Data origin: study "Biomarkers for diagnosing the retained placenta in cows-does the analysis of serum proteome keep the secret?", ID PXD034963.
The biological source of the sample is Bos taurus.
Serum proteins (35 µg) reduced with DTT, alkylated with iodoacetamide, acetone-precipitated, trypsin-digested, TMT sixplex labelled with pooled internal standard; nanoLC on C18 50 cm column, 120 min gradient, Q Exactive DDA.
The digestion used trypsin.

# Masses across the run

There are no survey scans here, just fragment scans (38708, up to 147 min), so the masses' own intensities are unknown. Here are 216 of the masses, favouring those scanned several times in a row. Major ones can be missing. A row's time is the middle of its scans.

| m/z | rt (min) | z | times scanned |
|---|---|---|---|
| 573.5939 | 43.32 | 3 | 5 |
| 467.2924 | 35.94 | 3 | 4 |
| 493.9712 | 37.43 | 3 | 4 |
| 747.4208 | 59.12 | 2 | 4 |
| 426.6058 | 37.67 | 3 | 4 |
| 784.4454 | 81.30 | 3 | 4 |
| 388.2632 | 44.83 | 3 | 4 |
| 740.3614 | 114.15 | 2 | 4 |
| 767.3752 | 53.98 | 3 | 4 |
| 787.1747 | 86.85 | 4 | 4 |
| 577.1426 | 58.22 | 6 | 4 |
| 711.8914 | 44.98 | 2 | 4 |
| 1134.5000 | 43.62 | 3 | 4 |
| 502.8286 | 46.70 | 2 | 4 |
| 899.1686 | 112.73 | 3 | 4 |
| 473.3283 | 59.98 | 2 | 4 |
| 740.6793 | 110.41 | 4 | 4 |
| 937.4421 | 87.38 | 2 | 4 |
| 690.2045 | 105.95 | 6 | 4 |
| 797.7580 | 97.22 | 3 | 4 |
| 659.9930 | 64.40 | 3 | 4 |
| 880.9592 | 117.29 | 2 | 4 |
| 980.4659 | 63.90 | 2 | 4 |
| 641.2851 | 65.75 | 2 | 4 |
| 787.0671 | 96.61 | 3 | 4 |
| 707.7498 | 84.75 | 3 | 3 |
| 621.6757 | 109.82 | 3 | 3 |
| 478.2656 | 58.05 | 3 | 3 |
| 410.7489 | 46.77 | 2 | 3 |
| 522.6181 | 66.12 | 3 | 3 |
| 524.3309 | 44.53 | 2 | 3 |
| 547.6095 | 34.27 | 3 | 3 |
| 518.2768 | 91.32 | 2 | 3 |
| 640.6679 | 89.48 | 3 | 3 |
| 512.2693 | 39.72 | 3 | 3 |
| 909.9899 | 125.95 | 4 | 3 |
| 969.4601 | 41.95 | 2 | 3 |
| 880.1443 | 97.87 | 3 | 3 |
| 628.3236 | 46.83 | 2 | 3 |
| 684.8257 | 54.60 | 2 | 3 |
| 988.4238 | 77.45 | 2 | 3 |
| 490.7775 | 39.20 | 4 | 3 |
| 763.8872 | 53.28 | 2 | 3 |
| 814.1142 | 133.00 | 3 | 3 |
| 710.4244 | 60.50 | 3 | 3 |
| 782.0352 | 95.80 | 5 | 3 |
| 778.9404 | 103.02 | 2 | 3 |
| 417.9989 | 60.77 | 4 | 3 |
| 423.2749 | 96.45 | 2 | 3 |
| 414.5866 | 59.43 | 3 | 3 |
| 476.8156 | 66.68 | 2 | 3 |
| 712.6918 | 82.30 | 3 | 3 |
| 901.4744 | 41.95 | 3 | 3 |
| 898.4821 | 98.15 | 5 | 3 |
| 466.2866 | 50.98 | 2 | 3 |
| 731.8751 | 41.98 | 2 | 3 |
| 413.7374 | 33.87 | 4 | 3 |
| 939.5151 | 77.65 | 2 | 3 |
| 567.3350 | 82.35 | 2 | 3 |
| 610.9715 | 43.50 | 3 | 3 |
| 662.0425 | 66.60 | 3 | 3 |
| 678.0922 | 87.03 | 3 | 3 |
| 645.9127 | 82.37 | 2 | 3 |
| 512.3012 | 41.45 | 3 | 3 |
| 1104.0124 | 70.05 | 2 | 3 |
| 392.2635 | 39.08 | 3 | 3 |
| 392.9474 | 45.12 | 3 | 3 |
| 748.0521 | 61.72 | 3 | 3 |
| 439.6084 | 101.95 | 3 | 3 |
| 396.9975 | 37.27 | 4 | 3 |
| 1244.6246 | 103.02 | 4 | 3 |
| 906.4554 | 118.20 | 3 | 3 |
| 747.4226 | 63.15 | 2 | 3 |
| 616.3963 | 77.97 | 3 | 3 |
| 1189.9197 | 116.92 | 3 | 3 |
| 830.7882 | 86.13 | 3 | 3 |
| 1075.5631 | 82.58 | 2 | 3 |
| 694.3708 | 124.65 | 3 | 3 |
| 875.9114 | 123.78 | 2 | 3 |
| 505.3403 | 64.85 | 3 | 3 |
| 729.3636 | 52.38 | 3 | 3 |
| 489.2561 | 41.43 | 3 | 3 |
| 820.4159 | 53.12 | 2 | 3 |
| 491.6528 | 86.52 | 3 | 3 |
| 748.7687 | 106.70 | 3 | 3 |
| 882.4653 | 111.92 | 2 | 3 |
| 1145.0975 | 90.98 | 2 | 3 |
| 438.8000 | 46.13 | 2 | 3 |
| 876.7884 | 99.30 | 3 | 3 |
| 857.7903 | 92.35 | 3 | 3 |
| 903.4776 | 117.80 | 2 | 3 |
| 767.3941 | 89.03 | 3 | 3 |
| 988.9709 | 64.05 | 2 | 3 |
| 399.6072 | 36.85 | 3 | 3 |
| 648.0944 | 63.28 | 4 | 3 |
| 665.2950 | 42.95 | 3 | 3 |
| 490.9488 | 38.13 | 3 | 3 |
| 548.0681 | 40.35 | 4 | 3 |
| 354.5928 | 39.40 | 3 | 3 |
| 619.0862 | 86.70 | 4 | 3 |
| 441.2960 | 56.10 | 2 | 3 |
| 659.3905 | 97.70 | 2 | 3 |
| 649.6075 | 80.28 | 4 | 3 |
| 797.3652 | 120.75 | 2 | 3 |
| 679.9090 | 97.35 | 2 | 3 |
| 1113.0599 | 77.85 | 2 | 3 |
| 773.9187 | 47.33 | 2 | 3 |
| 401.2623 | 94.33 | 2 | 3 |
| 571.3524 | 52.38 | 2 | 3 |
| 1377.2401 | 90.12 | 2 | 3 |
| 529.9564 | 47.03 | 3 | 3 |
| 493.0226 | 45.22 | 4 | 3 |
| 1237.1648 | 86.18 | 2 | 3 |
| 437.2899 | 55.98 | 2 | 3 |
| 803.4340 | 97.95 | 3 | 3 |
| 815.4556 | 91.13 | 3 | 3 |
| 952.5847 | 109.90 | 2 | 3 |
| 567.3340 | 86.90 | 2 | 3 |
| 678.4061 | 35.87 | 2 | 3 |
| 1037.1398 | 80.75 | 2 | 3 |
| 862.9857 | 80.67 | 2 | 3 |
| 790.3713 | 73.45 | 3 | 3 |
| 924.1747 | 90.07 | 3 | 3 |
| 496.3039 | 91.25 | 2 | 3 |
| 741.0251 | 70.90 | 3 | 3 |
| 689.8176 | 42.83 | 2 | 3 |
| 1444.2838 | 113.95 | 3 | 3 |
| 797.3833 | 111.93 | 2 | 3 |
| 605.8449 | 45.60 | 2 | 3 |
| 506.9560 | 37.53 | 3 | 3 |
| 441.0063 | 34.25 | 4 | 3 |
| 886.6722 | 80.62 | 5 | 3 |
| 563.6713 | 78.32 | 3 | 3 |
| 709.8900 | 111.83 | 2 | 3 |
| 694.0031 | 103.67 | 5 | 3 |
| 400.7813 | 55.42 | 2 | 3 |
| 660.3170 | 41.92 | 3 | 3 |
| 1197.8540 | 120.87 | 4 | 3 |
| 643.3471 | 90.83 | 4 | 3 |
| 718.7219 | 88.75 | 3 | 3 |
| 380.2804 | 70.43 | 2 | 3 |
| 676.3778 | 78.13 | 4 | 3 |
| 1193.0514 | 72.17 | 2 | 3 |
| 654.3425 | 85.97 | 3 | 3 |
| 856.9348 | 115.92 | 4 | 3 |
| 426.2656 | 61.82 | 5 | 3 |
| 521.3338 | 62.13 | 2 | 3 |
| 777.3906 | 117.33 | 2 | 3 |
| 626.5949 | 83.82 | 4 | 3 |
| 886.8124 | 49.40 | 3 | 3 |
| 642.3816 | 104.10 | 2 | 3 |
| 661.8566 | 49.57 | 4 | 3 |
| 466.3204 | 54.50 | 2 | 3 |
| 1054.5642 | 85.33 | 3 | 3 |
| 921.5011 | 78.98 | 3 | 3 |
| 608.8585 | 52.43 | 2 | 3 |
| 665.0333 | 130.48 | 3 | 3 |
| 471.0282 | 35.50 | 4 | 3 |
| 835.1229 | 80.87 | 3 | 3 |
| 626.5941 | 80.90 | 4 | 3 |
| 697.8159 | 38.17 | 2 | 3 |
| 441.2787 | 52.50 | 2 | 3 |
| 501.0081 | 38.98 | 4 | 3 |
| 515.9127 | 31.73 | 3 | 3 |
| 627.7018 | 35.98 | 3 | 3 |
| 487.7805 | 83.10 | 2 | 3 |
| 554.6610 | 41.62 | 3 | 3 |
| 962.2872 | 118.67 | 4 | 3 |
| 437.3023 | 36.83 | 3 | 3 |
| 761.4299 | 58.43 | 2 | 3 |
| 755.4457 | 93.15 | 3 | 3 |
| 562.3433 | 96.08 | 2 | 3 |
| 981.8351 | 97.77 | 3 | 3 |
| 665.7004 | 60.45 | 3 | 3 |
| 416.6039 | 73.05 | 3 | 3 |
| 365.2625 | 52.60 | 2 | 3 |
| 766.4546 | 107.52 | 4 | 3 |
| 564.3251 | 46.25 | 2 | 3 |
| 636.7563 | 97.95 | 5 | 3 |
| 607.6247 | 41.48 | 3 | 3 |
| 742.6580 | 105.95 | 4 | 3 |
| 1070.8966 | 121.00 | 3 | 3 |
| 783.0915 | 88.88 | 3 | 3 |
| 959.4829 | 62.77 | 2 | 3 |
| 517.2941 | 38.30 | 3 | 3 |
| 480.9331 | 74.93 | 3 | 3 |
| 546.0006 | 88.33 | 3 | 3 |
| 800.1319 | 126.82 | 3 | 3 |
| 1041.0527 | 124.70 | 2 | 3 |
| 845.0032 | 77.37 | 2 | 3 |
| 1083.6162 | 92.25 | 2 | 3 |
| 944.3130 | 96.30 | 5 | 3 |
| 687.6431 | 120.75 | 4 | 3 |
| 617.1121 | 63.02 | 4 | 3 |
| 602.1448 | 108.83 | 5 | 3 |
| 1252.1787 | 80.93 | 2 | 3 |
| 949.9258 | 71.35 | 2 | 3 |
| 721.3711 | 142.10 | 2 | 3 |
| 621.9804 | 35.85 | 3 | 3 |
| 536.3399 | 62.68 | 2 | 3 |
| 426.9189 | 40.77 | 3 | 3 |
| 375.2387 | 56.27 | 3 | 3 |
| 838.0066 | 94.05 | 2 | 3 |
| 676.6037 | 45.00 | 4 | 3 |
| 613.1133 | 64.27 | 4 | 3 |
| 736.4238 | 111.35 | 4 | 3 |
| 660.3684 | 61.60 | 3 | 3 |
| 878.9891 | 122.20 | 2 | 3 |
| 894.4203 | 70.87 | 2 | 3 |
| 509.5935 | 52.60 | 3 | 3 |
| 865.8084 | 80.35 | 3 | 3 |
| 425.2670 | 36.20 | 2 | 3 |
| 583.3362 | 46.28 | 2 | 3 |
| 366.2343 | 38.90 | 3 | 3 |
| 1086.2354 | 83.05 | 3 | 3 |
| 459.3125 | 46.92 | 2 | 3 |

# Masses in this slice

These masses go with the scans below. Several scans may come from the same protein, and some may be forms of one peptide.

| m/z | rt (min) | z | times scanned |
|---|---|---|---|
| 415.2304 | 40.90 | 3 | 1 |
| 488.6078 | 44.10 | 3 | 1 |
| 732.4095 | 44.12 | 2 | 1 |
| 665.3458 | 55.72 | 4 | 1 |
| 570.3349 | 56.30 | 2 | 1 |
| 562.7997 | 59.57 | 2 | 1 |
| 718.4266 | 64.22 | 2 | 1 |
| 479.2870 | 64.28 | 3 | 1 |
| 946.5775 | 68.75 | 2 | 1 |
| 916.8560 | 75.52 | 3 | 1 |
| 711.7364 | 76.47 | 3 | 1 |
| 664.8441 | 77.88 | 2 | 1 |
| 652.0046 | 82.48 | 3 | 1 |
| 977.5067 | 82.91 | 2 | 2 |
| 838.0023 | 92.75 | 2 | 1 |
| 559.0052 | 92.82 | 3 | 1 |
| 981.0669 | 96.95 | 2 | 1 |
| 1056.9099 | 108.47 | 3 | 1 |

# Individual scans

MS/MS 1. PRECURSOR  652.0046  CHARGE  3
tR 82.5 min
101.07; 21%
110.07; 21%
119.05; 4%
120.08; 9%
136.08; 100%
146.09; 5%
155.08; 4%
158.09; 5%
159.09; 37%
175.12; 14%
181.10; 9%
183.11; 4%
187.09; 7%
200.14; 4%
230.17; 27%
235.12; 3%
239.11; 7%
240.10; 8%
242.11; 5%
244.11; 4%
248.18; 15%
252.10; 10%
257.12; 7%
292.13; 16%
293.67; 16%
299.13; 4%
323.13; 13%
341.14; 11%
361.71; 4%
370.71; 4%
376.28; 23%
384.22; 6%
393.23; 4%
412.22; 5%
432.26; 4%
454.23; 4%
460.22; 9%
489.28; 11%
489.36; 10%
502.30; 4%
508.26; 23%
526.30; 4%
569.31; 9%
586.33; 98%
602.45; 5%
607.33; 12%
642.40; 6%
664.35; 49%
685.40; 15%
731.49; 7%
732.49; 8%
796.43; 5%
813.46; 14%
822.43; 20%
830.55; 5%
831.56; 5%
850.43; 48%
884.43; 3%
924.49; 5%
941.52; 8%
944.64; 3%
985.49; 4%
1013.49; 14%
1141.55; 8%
Call: (tmt)-YGVDWYQQVPGSGLR
Confidence: secure
From: Ig lamda chain variable region (A0A6B9SDW4)
Explained peaks: y1+ +R 175.12; y4+ +SGL 432.26; y5+ +G 489.28; y6+ +P 586.33; y6++ 293.67; y7+ +V 685.40; y8+ +Q 813.46; y9+ +Q 941.52; b1+ +(tmt)-Y 393.23; b4+ +GVD 664.35; b5+ +W 850.43; b6+ +Y 1013.49; b7+ +Q 1141.55; y1-NH3+ 158.09; y6-NH3+ 569.31; y8-NH3+ 796.43; y9-NH3+ 924.49; a5+ 822.43; a6+ 985.49; internal PG 155.08; internal PGS 242.11; internal QQ 257.12; internal YQ 292.13; internal PGSG 299.13; internal PGSGL 412.22; Imm-Q 101.07; Imm-Y 136.08; Imm-W 159.09; intact tag 230.17

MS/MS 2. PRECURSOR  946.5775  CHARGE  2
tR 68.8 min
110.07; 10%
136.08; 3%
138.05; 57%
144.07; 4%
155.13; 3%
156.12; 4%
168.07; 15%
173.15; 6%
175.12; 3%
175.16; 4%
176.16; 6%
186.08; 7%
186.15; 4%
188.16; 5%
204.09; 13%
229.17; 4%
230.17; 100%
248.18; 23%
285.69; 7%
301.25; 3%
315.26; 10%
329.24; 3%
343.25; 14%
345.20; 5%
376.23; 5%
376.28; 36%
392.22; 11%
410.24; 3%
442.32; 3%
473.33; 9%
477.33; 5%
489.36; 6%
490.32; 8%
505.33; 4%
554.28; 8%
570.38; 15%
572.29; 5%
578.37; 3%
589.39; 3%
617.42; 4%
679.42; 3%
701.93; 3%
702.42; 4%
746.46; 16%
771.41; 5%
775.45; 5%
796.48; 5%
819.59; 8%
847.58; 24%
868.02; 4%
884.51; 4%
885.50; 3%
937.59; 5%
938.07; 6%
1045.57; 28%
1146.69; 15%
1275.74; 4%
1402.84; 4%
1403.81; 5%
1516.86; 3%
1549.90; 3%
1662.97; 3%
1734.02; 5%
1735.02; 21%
Call: no reliable match

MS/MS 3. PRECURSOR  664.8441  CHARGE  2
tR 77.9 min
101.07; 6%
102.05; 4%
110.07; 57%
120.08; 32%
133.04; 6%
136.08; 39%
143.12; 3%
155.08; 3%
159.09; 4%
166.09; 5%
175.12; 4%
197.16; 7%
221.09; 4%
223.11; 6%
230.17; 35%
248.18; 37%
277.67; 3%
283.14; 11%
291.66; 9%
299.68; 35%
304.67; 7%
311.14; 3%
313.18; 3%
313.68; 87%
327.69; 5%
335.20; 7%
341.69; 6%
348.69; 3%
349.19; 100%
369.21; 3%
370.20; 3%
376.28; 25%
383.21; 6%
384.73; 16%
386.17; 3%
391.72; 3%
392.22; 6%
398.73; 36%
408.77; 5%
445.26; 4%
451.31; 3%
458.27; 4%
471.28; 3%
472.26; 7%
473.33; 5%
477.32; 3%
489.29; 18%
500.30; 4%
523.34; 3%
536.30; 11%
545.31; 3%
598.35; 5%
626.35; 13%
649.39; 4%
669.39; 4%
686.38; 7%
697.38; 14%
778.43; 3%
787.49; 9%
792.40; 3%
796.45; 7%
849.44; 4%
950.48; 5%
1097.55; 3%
Call: (tmt)-GTTHAVFYGF
Confidence: secure
From: Protein HP-25 homolog 1 (Q2KIX7)
Explained peaks: y1+ +F 166.09; y2+ +G 223.11; y3+ +Y 386.17; b3+ +(tmt)-GTT 489.29; b4+ +H 626.35; b5+ +A 697.38; b5++ 349.19; b6+ +V 796.45; b6++ 398.73; b7++ +F 472.26; b3-H2O+ 471.28; a4+ 598.35; a5+ 669.39; internal YG 221.09; internal FY-CO 283.14; internal FY 311.14; Imm-H 110.07; Imm-F 120.08; Imm-Y 136.08; intact tag 230.17

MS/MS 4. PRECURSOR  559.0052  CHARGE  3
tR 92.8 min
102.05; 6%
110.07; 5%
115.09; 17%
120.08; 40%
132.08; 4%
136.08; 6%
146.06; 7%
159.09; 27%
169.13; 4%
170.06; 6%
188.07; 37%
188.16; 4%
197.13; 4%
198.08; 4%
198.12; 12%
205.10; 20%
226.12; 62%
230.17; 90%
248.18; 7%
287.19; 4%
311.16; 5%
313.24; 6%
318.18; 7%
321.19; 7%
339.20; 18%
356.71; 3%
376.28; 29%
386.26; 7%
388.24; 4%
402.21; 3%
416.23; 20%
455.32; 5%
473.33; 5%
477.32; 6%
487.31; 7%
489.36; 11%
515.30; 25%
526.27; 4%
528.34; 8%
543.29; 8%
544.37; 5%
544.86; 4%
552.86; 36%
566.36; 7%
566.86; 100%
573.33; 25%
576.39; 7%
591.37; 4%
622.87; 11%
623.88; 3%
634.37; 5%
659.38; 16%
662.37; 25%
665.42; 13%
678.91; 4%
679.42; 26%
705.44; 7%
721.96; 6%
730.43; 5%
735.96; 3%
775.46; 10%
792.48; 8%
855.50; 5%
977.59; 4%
Call: (tmt)-GEVFIK(tmt)PQLW
Confidence: secure
From: Pentraxin family member (CRP, C4T8B4)
Explained peaks: y1+ +W 205.10; y2+ +L 318.18; b1+ +(tmt)-G 287.19; b2+ +E 416.23; b3+ +V 515.30; b4+ +F 662.37; b5+ +I 775.46; b6++ +K(tmt) 566.86; b8++ +PQ 679.42; b9++ +L 735.96; y4-NH3+ 526.27; a2+ 388.24; a3+ 487.31; a4+ 634.37; internal PQL 339.20; Imm-E 102.05; Imm-F 120.08; Imm-W 159.09; intact tag 230.17

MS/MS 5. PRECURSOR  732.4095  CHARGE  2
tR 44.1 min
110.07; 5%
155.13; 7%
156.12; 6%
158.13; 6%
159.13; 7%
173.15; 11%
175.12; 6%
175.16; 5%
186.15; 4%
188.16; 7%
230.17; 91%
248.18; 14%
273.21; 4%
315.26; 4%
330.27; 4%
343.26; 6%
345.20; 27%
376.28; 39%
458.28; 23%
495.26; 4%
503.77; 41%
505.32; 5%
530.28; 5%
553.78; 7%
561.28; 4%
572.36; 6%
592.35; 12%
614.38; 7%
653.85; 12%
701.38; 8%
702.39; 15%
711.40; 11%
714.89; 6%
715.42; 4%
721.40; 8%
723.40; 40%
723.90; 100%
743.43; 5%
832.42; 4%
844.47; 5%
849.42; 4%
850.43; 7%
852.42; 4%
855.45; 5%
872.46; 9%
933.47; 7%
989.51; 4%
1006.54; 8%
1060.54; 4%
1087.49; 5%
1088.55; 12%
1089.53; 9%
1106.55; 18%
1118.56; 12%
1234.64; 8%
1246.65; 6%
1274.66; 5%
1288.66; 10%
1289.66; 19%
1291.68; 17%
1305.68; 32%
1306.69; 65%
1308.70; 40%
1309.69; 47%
Call: (tmt)-LDREESEK(tmt)
Confidence: secure
From: Protein HP-25 homolog 1 (Q2KIX7)
Explained peaks: y1+ +K(tmt) 376.28; y2+ +E 505.32; y3+ +S 592.35; y4+ +E 721.40; y5+ +E 850.43; y6+ +R 1006.54; y6++ 503.77; y7++ +D 561.28; b1+ +(tmt)-L 343.26; b2+ +D 458.28; b3+ +R 614.38; b4+ +E 743.43; b5+ +E 872.46; b7+ +SE 1088.55; y5-H2O+ 832.42; y6-NH3+ 989.51; y6-NH3++ 495.26; b5-NH3+ 855.45; a1+ 315.26; a5+ 844.47; a7+ 1060.54; parent-H2O++ 723.40; parent-NH3++ 723.90; intact tag 230.17

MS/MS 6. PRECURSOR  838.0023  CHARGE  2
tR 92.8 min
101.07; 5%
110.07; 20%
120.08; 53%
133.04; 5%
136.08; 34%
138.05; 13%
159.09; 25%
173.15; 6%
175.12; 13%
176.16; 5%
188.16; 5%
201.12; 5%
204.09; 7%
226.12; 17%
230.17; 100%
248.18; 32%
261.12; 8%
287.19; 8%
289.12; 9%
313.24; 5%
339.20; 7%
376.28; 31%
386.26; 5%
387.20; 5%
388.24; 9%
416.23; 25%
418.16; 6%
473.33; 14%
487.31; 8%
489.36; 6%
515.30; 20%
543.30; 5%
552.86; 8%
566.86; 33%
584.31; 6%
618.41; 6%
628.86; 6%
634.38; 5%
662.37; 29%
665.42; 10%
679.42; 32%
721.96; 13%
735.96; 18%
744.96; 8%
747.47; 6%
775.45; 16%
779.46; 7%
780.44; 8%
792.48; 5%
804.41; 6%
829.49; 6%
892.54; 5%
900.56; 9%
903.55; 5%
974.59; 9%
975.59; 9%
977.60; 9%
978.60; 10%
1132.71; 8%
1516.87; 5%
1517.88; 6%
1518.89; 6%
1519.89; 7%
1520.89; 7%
Same neutral mass as scan 4, in a different charge state and at about the same time. Recurring here: scan 4's b1+, b2+, b3+, b4+, b5+, b6++, b8++ and b9++.
Call: (tmt)-GEVFIK(tmt)PQLW
Confidence: secure
From: Pentraxin family member (CRP, C4T8B4)
Explained peaks: y4+ 543.30; y5+ +K(tmt) 900.56; b1+ +(tmt)-G 287.19; b2+ +E 416.23; b3+ +V 515.30; b4+ +F 662.37; b5+ +I 775.45; b6+ +K(tmt) 1132.71; b6++ 566.86; b8++ +PQ 679.42; b9++ +L 735.96; a2+ 388.24; a3+ 487.31; a4+ 634.38; parent-NH3++ 829.49; internal PQL 339.20; internal FIK(tmt) 618.41; Imm-Q 101.07; Imm-F 120.08; Imm-W 159.09; intact tag 230.17

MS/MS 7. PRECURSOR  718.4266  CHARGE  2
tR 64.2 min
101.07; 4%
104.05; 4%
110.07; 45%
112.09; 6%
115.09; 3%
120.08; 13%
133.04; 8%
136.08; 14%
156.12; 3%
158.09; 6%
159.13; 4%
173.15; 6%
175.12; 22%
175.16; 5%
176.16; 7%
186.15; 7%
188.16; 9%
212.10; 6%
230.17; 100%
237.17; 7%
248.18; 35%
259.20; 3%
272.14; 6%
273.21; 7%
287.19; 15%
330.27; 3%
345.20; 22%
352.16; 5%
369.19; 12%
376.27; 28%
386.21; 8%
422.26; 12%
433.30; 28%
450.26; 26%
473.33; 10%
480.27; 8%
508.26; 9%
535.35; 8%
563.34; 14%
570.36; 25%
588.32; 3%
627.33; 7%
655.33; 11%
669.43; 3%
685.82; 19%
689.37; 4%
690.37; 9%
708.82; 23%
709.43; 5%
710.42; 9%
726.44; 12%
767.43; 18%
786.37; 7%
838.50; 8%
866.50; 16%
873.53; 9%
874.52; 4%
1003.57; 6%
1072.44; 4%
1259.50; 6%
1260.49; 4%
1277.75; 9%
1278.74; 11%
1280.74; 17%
Call: (tmt)-GYIFGVHGK(tmt)
Confidence: secure
From: Pentraxin family member (CRP, C4T8B4)
Explained peaks: y1+ +K(tmt) 376.27; y2+ +G 433.30; y3+ +H 570.36; y4+ +V 669.43; y5+ +G 726.44; y6+ +F 873.53; b1+ +(tmt)-G 287.19; b2+ +Y 450.26; b3+ +I 563.34; b4+ +F 710.42; b5+ +G 767.43; b6+ +V 866.50; b7+ +H 1003.57; a1+ 259.20; a2+ 422.26; a3+ 535.35; parent-H2O++ 709.43; Imm-H 110.07; Imm-F 120.08; Imm-Y 136.08; intact tag 230.17

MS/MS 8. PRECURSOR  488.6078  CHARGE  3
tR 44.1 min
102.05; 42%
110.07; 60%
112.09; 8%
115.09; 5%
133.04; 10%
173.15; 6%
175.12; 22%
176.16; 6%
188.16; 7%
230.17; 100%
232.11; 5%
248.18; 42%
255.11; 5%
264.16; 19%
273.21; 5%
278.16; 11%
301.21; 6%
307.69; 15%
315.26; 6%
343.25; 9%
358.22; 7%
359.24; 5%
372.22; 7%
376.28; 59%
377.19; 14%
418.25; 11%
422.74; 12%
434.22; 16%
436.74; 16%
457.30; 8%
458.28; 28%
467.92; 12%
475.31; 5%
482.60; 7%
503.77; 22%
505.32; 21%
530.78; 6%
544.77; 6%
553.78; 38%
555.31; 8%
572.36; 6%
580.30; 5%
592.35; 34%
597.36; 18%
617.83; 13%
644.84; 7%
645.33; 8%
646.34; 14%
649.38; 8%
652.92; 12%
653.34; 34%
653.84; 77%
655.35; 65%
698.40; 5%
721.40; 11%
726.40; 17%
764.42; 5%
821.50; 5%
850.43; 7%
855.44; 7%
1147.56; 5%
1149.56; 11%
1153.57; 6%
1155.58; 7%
The same neutral mass as scan 5, at another charge and at about the same time. Shared peaks include scan 5's b1+, b2+, y1+, y2+, y3+, y4+ and y6++.
Call: (tmt)-LDREESEK(tmt)
Confidence: secure
From: Protein HP-25 homolog 1 (Q2KIX7)
Explained peaks: y1+ +K(tmt) 376.28; y2+ +E 505.32; y3+ +S 592.35; y4+ +E 721.40; y6++ +RE 503.77; b1+ +(tmt)-L 343.25; b2+ +D 458.28; b3++ +R 307.69; b4++ +E 372.22; b5++ +E 436.74; b7++ +SE 544.77; b3-NH3+ 597.36; b4-NH3+ 726.40; b5-NH3+ 855.44; a1+ 315.26; parent-H2O+++ 482.60; Imm-E 102.05; Imm-R-NH3 112.09; intact tag 230.17

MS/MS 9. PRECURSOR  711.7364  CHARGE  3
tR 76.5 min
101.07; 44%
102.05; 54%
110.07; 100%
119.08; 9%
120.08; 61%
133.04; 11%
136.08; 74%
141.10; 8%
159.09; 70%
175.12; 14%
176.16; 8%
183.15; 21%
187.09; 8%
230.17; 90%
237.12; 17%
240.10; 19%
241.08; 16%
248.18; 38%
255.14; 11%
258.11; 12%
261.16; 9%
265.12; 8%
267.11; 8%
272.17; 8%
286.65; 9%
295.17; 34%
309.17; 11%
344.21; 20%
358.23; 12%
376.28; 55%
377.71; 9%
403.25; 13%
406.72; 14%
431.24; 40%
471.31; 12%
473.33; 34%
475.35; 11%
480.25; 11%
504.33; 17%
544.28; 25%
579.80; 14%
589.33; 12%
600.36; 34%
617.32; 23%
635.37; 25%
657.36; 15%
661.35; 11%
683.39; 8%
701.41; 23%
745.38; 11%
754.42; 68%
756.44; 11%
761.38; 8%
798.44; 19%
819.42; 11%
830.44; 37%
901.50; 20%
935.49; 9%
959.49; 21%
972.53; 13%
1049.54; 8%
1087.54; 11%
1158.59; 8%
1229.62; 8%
Call: not identified
Some peaks fit a peptide that may have been co-isolated: (tmt)-QLETEEQAAFPLGGASPR, 3+, precursor 710.71. Ions: y1+ 175.12; y2+ 272.17; b2+ 471.31; y6+ 544.28; b3+ 600.36; y7+ 657.36; b4+ 701.41; y8+ 754.42; b5+ 830.44; y9+ 901.50; b6+ 959.49; y10+ 972.53; b7+ 1087.54; b8+ 1158.59; b9+ 1229.62

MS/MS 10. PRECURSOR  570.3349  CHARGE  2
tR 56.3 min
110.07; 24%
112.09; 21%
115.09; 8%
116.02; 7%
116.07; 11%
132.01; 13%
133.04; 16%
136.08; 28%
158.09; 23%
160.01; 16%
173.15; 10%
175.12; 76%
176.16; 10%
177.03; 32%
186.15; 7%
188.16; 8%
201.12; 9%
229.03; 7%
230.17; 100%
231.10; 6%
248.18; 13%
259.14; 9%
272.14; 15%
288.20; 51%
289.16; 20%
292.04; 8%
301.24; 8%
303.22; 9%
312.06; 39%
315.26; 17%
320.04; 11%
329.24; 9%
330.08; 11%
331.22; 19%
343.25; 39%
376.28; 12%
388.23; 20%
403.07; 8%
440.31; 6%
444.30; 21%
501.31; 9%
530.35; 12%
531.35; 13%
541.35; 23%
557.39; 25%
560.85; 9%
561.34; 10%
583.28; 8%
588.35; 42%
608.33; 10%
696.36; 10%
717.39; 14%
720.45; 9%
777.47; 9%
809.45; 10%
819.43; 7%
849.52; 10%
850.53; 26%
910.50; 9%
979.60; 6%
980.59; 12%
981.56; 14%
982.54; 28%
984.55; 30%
Call: (tmt)-TIIYASSR
Confidence: secure
From: Ig lamda chain variable region (A0A6B9SDW4)
Explained peaks: y1+ +R 175.12; y5+ 583.28; y6+ +I 696.36; y7+ +I 809.45; b1+ +(tmt)-T 331.22; b2+ +I 444.30; b3+ +I 557.39; b4+ +Y 720.45; y1-NH3+ 158.09; a1+ 303.22; Imm-R-NH3 112.09; Imm-Y 136.08; intact tag 230.17

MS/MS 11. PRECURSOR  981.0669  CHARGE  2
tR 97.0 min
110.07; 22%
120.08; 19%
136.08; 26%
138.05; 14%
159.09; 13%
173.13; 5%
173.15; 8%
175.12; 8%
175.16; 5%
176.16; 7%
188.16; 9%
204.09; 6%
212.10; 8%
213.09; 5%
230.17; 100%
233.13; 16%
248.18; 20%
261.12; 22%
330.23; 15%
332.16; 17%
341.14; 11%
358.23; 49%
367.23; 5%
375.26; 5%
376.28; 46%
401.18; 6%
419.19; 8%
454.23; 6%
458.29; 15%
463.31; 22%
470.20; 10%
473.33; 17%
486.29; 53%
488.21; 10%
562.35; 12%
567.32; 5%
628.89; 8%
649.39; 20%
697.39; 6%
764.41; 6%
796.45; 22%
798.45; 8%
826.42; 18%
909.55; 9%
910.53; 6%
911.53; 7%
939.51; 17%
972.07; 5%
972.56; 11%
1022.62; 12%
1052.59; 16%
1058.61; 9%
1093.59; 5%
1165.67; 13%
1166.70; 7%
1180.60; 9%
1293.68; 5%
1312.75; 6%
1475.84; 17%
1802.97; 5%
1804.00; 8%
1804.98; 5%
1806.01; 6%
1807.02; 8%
Call: (tmt)-QQPNEILIFWSK(tmt)
Confidence: secure
From: Pentraxin family member (CRP, C4T8B4)
Explained peaks: y1+ +K(tmt) 376.28; y2+ +S 463.31; y3+ +W 649.39; y4+ +F 796.45; y5+ +I 909.55; y6+ +L 1022.62; y10+ 1475.84; b1+ +(tmt)-Q 358.23; b2+ +Q 486.29; b5+ +PNE 826.42; b6+ +I 939.51; b7+ +L 1052.59; b8+ +I 1165.67; b9+ +F 1312.75; a1+ 330.23; a2+ 458.29; parent-H2O++ 972.07; parent-NH3++ 972.56; internal PN 212.10; internal PNE 341.14; internal PNEI 454.23; internal PNEIL 567.32; Imm-F 120.08; Imm-W 159.09; intact tag 230.17

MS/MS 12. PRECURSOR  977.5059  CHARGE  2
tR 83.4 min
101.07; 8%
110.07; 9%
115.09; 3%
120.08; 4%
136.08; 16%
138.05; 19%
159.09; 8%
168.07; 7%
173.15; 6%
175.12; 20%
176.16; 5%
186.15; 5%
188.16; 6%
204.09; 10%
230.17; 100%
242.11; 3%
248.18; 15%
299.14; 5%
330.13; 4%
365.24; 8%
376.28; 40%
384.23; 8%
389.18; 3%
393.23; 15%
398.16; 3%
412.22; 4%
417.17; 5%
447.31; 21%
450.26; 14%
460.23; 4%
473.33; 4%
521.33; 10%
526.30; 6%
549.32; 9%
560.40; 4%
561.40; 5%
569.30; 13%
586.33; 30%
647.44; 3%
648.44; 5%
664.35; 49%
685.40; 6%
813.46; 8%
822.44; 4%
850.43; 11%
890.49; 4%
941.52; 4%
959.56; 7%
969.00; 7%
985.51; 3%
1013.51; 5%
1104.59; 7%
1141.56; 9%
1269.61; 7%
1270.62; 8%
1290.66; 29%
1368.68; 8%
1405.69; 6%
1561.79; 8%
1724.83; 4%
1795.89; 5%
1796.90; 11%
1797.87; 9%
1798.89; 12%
Same neutral mass as scan 1, in a different charge state. Shared peaks include scan 1's b5+, b6+, b7+, y1+, y6+, y7+, y8+ and y9+.
Call: (tmt)-YGVDWYQQVPGSGLR
Confidence: secure
From: Ig lamda chain variable region (A0A6B9SDW4)
Explained peaks: y1+ +R 175.12; y6+ 586.33; y7+ +V 685.40; y8+ +Q 813.46; y9+ +Q 941.52; y10+ +Y 1104.59; y11+ +W 1290.66; y12+ +D 1405.69; y14+ +GV 1561.79; b1+ +(tmt)-Y 393.23; b2+ +G 450.26; b3+ +V 549.32; b4+ +D 664.35; b5+ +W 850.43; b6+ +Y 1013.51; b7+ +Q 1141.56; b8+ +Q 1269.61; b9+ +V 1368.68; y6-NH3+ 569.30; a1+ 365.24; a3+ 521.33; a6+ 985.51; parent-NH3++ 969.00; internal PGS 242.11; internal PGSG 299.14; internal PGSGL 412.22; Imm-Q 101.07; Imm-Y 136.08; Imm-W 159.09; intact tag 230.17; b8+ 13C 1270.62

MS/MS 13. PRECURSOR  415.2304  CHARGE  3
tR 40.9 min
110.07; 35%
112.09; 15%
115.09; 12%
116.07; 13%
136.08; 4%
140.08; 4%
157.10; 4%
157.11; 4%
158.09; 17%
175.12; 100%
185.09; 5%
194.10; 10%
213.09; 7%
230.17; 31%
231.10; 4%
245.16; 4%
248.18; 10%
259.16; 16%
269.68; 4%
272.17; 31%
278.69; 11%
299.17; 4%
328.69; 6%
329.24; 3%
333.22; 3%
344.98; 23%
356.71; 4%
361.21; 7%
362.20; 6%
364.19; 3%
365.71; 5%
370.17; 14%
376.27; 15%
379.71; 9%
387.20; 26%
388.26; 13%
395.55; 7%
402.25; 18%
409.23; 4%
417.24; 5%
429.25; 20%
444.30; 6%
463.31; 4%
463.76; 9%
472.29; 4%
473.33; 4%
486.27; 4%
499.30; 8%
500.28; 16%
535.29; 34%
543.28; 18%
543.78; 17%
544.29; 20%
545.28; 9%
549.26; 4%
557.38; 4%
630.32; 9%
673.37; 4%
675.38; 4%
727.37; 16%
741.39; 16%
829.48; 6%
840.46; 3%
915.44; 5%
Call: (tmt)-TALENVPDR
Confidence: probable
From: Monocarboxylate transporter 9 (SLC16A9, F1N294)
Explained peaks: y1+ +R 175.12; y3+ +PD 387.20; y3++ 194.10; b2+ +(tmt)-TA 402.25; y1-H2O+ 157.11; y1-NH3+ 158.09; y3-NH3+ 370.17; b6-NH3+ 840.46; parent-H2O+++ 409.23; Imm-R-NH3 112.09; intact tag 230.17

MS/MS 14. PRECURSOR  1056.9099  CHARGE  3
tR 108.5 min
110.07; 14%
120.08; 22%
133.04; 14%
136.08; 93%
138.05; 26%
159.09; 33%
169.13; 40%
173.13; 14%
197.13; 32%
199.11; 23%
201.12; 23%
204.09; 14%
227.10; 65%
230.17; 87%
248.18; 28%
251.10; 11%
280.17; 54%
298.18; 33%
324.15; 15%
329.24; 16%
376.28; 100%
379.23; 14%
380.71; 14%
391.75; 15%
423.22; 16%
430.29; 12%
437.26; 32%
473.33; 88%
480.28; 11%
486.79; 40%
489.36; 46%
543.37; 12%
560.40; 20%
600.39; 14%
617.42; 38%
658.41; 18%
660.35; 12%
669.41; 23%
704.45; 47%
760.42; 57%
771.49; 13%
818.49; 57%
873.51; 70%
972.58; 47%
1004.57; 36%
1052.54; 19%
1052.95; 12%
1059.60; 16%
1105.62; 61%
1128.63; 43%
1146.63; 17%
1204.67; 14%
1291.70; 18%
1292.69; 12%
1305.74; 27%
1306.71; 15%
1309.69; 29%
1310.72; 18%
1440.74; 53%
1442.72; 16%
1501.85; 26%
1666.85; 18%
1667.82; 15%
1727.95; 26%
Call: unidentified

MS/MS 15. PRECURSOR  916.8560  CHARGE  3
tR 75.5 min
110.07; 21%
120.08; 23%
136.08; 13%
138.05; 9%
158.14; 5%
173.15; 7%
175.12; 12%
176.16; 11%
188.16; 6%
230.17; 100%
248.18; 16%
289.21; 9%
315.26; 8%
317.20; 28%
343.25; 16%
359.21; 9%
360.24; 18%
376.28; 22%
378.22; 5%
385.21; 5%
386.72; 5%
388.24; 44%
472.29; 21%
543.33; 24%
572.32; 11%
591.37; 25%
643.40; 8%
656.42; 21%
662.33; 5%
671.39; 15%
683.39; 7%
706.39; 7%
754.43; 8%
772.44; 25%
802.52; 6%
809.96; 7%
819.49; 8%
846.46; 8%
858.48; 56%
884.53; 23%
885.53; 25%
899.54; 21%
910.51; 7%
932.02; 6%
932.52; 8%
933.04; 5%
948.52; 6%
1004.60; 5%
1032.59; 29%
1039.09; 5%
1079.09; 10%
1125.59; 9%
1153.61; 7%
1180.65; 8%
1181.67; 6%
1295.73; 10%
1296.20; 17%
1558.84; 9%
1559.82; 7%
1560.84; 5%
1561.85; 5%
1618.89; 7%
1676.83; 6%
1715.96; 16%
Call: (tmt)-Q(deam)LVNSLPPYK(tmt)EISVHVFYR
Confidence: favoured
From: Peroxisome proliferator activated receptor delta (PPARD, A0A3Q1LMI3), if the peptide is right
Explained peaks: y1+ +R 175.12; y13++ 932.52; y15++ +SL 1032.59; b1+ +(tmt)-Q(deam) 359.21; b2+ +L 472.29; b5+ +VNS 772.44; b6+ +L 885.53; b5-H2O+ 754.43; Imm-H 110.07; Imm-F 120.08; Imm-Y 136.08; intact tag 230.17

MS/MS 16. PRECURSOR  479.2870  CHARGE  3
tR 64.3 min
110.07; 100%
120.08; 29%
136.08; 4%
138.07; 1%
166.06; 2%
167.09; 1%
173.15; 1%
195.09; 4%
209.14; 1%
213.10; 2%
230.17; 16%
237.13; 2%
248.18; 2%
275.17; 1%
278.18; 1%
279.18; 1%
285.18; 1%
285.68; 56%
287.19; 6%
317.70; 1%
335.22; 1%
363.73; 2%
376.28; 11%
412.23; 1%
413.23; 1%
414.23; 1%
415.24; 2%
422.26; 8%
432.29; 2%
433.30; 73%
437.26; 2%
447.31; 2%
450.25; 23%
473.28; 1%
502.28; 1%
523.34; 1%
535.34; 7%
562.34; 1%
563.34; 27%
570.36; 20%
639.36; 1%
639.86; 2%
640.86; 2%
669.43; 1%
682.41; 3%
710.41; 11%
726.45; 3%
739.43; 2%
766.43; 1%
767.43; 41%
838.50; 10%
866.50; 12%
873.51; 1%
The same neutral mass as scan 7, at another charge and at about the same time. Recurring here: that scan's b5+, b6+, y1+, y2+, y3+, y4+, y5+ and y6+.
Call: (tmt)-GYIFGVHGK(tmt)
Confidence: secure
From: Pentraxin family member (CRP, C4T8B4)
Explained peaks: y1+ +K(tmt) 376.28; y2+ +G 433.30; y3+ +H 570.36; y3++ 285.68; y4+ +V 669.43; y4++ 335.22; y5+ +G 726.45; y5++ 363.73; y6+ +F 873.51; y6++ 437.26; b1+ +(tmt)-G 287.19; b2+ +Y 450.25; b3+ +I 563.34; b4+ +F 710.41; b5+ +G 767.43; b6+ +V 866.50; b7++ +H 502.28; a2+ 422.26; a3+ 535.34; a4+ 682.41; a5+ 739.43; a6+ 838.50; parent-H2O+++ 473.28; internal HG-CO 167.09; internal HG 195.09; internal VH-CO 209.14; internal VH 237.13; Imm-H 110.07; Imm-F 120.08; Imm-Y 136.08; intact tag 230.17

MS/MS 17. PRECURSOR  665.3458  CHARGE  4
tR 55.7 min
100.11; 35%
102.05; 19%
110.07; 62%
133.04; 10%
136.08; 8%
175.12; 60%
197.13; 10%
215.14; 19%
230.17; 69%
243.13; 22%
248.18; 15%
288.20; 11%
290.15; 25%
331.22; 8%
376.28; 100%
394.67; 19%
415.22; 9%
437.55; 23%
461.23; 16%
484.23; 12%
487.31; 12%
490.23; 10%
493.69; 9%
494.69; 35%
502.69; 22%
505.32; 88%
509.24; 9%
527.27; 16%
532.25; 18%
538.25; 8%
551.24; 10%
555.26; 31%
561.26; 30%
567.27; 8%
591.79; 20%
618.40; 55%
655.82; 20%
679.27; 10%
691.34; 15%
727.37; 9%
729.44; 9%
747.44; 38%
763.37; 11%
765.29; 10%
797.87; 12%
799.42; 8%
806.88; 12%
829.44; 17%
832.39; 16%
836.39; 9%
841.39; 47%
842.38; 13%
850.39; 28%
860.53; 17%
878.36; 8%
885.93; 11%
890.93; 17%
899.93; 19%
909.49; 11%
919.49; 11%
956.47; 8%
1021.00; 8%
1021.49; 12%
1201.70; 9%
Call: (tmt)-RAEAGDSHEQASGSSVLELEK(tmt)
Confidence: secure
From: Protein HP-25 homolog 1 (Q2KIX7)
Explained peaks: y1+ +K(tmt) 376.28; y2+ +E 505.32; y3+ +L 618.40; y4+ +E 747.44; y5+ +L 860.53; b6+ 829.44; b6++ 415.22; b8++ +SH 527.27; b9++ +E 591.79; b10++ +Q 655.82; b10+++ 437.55; b11++ +A 691.34; b11+++ 461.23; b12+++ +S 490.23; b13++ +G 763.37; b13+++ 509.24; b14++ +S 806.88; b14+++ 538.25; b15++ +S 850.39; b15+++ 567.27; b16++ +V 899.93; b17++ +L 956.47; b18++ +E 1021.00; y2-H2O+ 487.31; y4-H2O+ 729.44; b14-H2O++ 797.87; b15-H2O++ 841.39; b16-H2O++ 890.93; internal LE-CO 215.14; internal LE 243.13; Imm-E 102.05; Imm-H 110.07; intact tag 230.17

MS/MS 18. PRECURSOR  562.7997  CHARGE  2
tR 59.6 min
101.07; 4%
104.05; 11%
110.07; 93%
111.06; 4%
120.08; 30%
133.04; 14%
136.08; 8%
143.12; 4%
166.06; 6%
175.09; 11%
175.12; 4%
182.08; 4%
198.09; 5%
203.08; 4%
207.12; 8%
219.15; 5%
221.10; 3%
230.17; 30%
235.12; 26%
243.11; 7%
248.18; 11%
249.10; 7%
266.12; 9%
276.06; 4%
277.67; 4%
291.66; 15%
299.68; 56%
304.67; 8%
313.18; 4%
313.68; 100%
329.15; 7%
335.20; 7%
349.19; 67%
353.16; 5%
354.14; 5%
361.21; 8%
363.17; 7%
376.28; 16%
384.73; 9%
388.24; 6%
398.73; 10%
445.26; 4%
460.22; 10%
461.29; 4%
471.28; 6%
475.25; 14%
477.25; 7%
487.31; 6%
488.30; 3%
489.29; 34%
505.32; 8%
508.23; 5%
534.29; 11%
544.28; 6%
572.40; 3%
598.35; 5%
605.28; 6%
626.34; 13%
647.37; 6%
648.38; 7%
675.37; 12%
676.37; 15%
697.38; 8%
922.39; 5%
Relative to scan 3, the neutral mass is about 204.09 Da lighter. The peaks in common include scan 3's b3+, b4+, b5+, b5++ and b6++. Shifted by that mass: that scan's y3+ to 182.08 (y1+ here).
Call: (tmt)-GTTHAVFY
Confidence: probable
From: Protein HP-25 homolog 1 (Q2KIX7)
Explained peaks: y1+ +Y 182.08; y2+ +F 329.15; b2+ +(tmt)-GT 388.24; b3+ +T 489.29; b4+ +H 626.34; b4++ 313.68; b5+ +A 697.38; b5++ 349.19; b6++ +V 398.73; b3-H2O+ 471.28; b4-H2O++ 304.67; a3+ 461.29; a4+ 598.35; Imm-H 110.07; Imm-F 120.08; Imm-Y 136.08; intact tag 230.17

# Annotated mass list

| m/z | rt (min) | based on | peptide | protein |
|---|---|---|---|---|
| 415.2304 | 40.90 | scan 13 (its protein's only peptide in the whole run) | (tmt)-TALENVPDR | SLC16A9 (rests on one peptide) |
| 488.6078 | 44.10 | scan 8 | (tmt)-LDREESEK(tmt) | Protein HP-25 homolog 1 (Q2KIX7) |
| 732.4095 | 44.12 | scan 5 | (tmt)-LDREESEK(tmt) | Protein HP-25 homolog 1 (Q2KIX7) |
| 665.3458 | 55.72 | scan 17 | (tmt)-RAEAGDSHEQASGSSVLELEK(tmt) | Protein HP-25 homolog 1 (Q2KIX7) |
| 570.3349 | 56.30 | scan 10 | (tmt)-TIIYASSR | Ig lamda chain variable region (A0A6B9SDW4) |
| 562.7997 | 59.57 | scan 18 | (tmt)-GTTHAVFY | Protein HP-25 homolog 1 (Q2KIX7) |
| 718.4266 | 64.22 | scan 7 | (tmt)-GYIFGVHGK(tmt) | CRP |
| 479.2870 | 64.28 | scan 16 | (tmt)-GYIFGVHGK(tmt) | CRP |
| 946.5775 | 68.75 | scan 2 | not assigned | - |
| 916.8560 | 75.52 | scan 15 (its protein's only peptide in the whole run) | (tmt)-Q(deam)LVNSLPPYK(tmt)EISVHVFYR (uncertain) | PPARD, if the peptide is right (rests on one peptide) |
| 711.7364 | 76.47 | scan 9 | not assigned | - |
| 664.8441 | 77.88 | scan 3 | (tmt)-GTTHAVFYGF | Protein HP-25 homolog 1 (Q2KIX7) |
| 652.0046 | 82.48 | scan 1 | (tmt)-YGVDWYQQVPGSGLR | Ig lamda chain variable region (A0A6B9SDW4) |
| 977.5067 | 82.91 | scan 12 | (tmt)-YGVDWYQQVPGSGLR | Ig lamda chain variable region (A0A6B9SDW4) |
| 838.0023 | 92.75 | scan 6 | (tmt)-GEVFIK(tmt)PQLW | CRP |
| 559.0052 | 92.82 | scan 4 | (tmt)-GEVFIK(tmt)PQLW | CRP |
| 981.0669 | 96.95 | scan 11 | (tmt)-QQPNEILIFWSK(tmt) | CRP |
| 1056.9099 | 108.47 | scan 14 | not assigned | - |

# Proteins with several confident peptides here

- Scans 1, 10 and 12: 2 peptides of Ig lamda chain variable region (A0A6B9SDW4). These scans cover residues 34-56 of its 113 residues.
- Scans 3, 5, 8, 17 and 18: 4 peptides of Protein HP-25 homolog 1 (Q2KIX7). These scans cover residues 160-180 and 190-207 of its 212 residues.
- Scans 4, 6, 7, 11 and 16: 3 peptides of Pentraxin family member (CRP, C4T8B4). These scans cover residues 77-88, 91-99 and 215-224 of its 224 residues.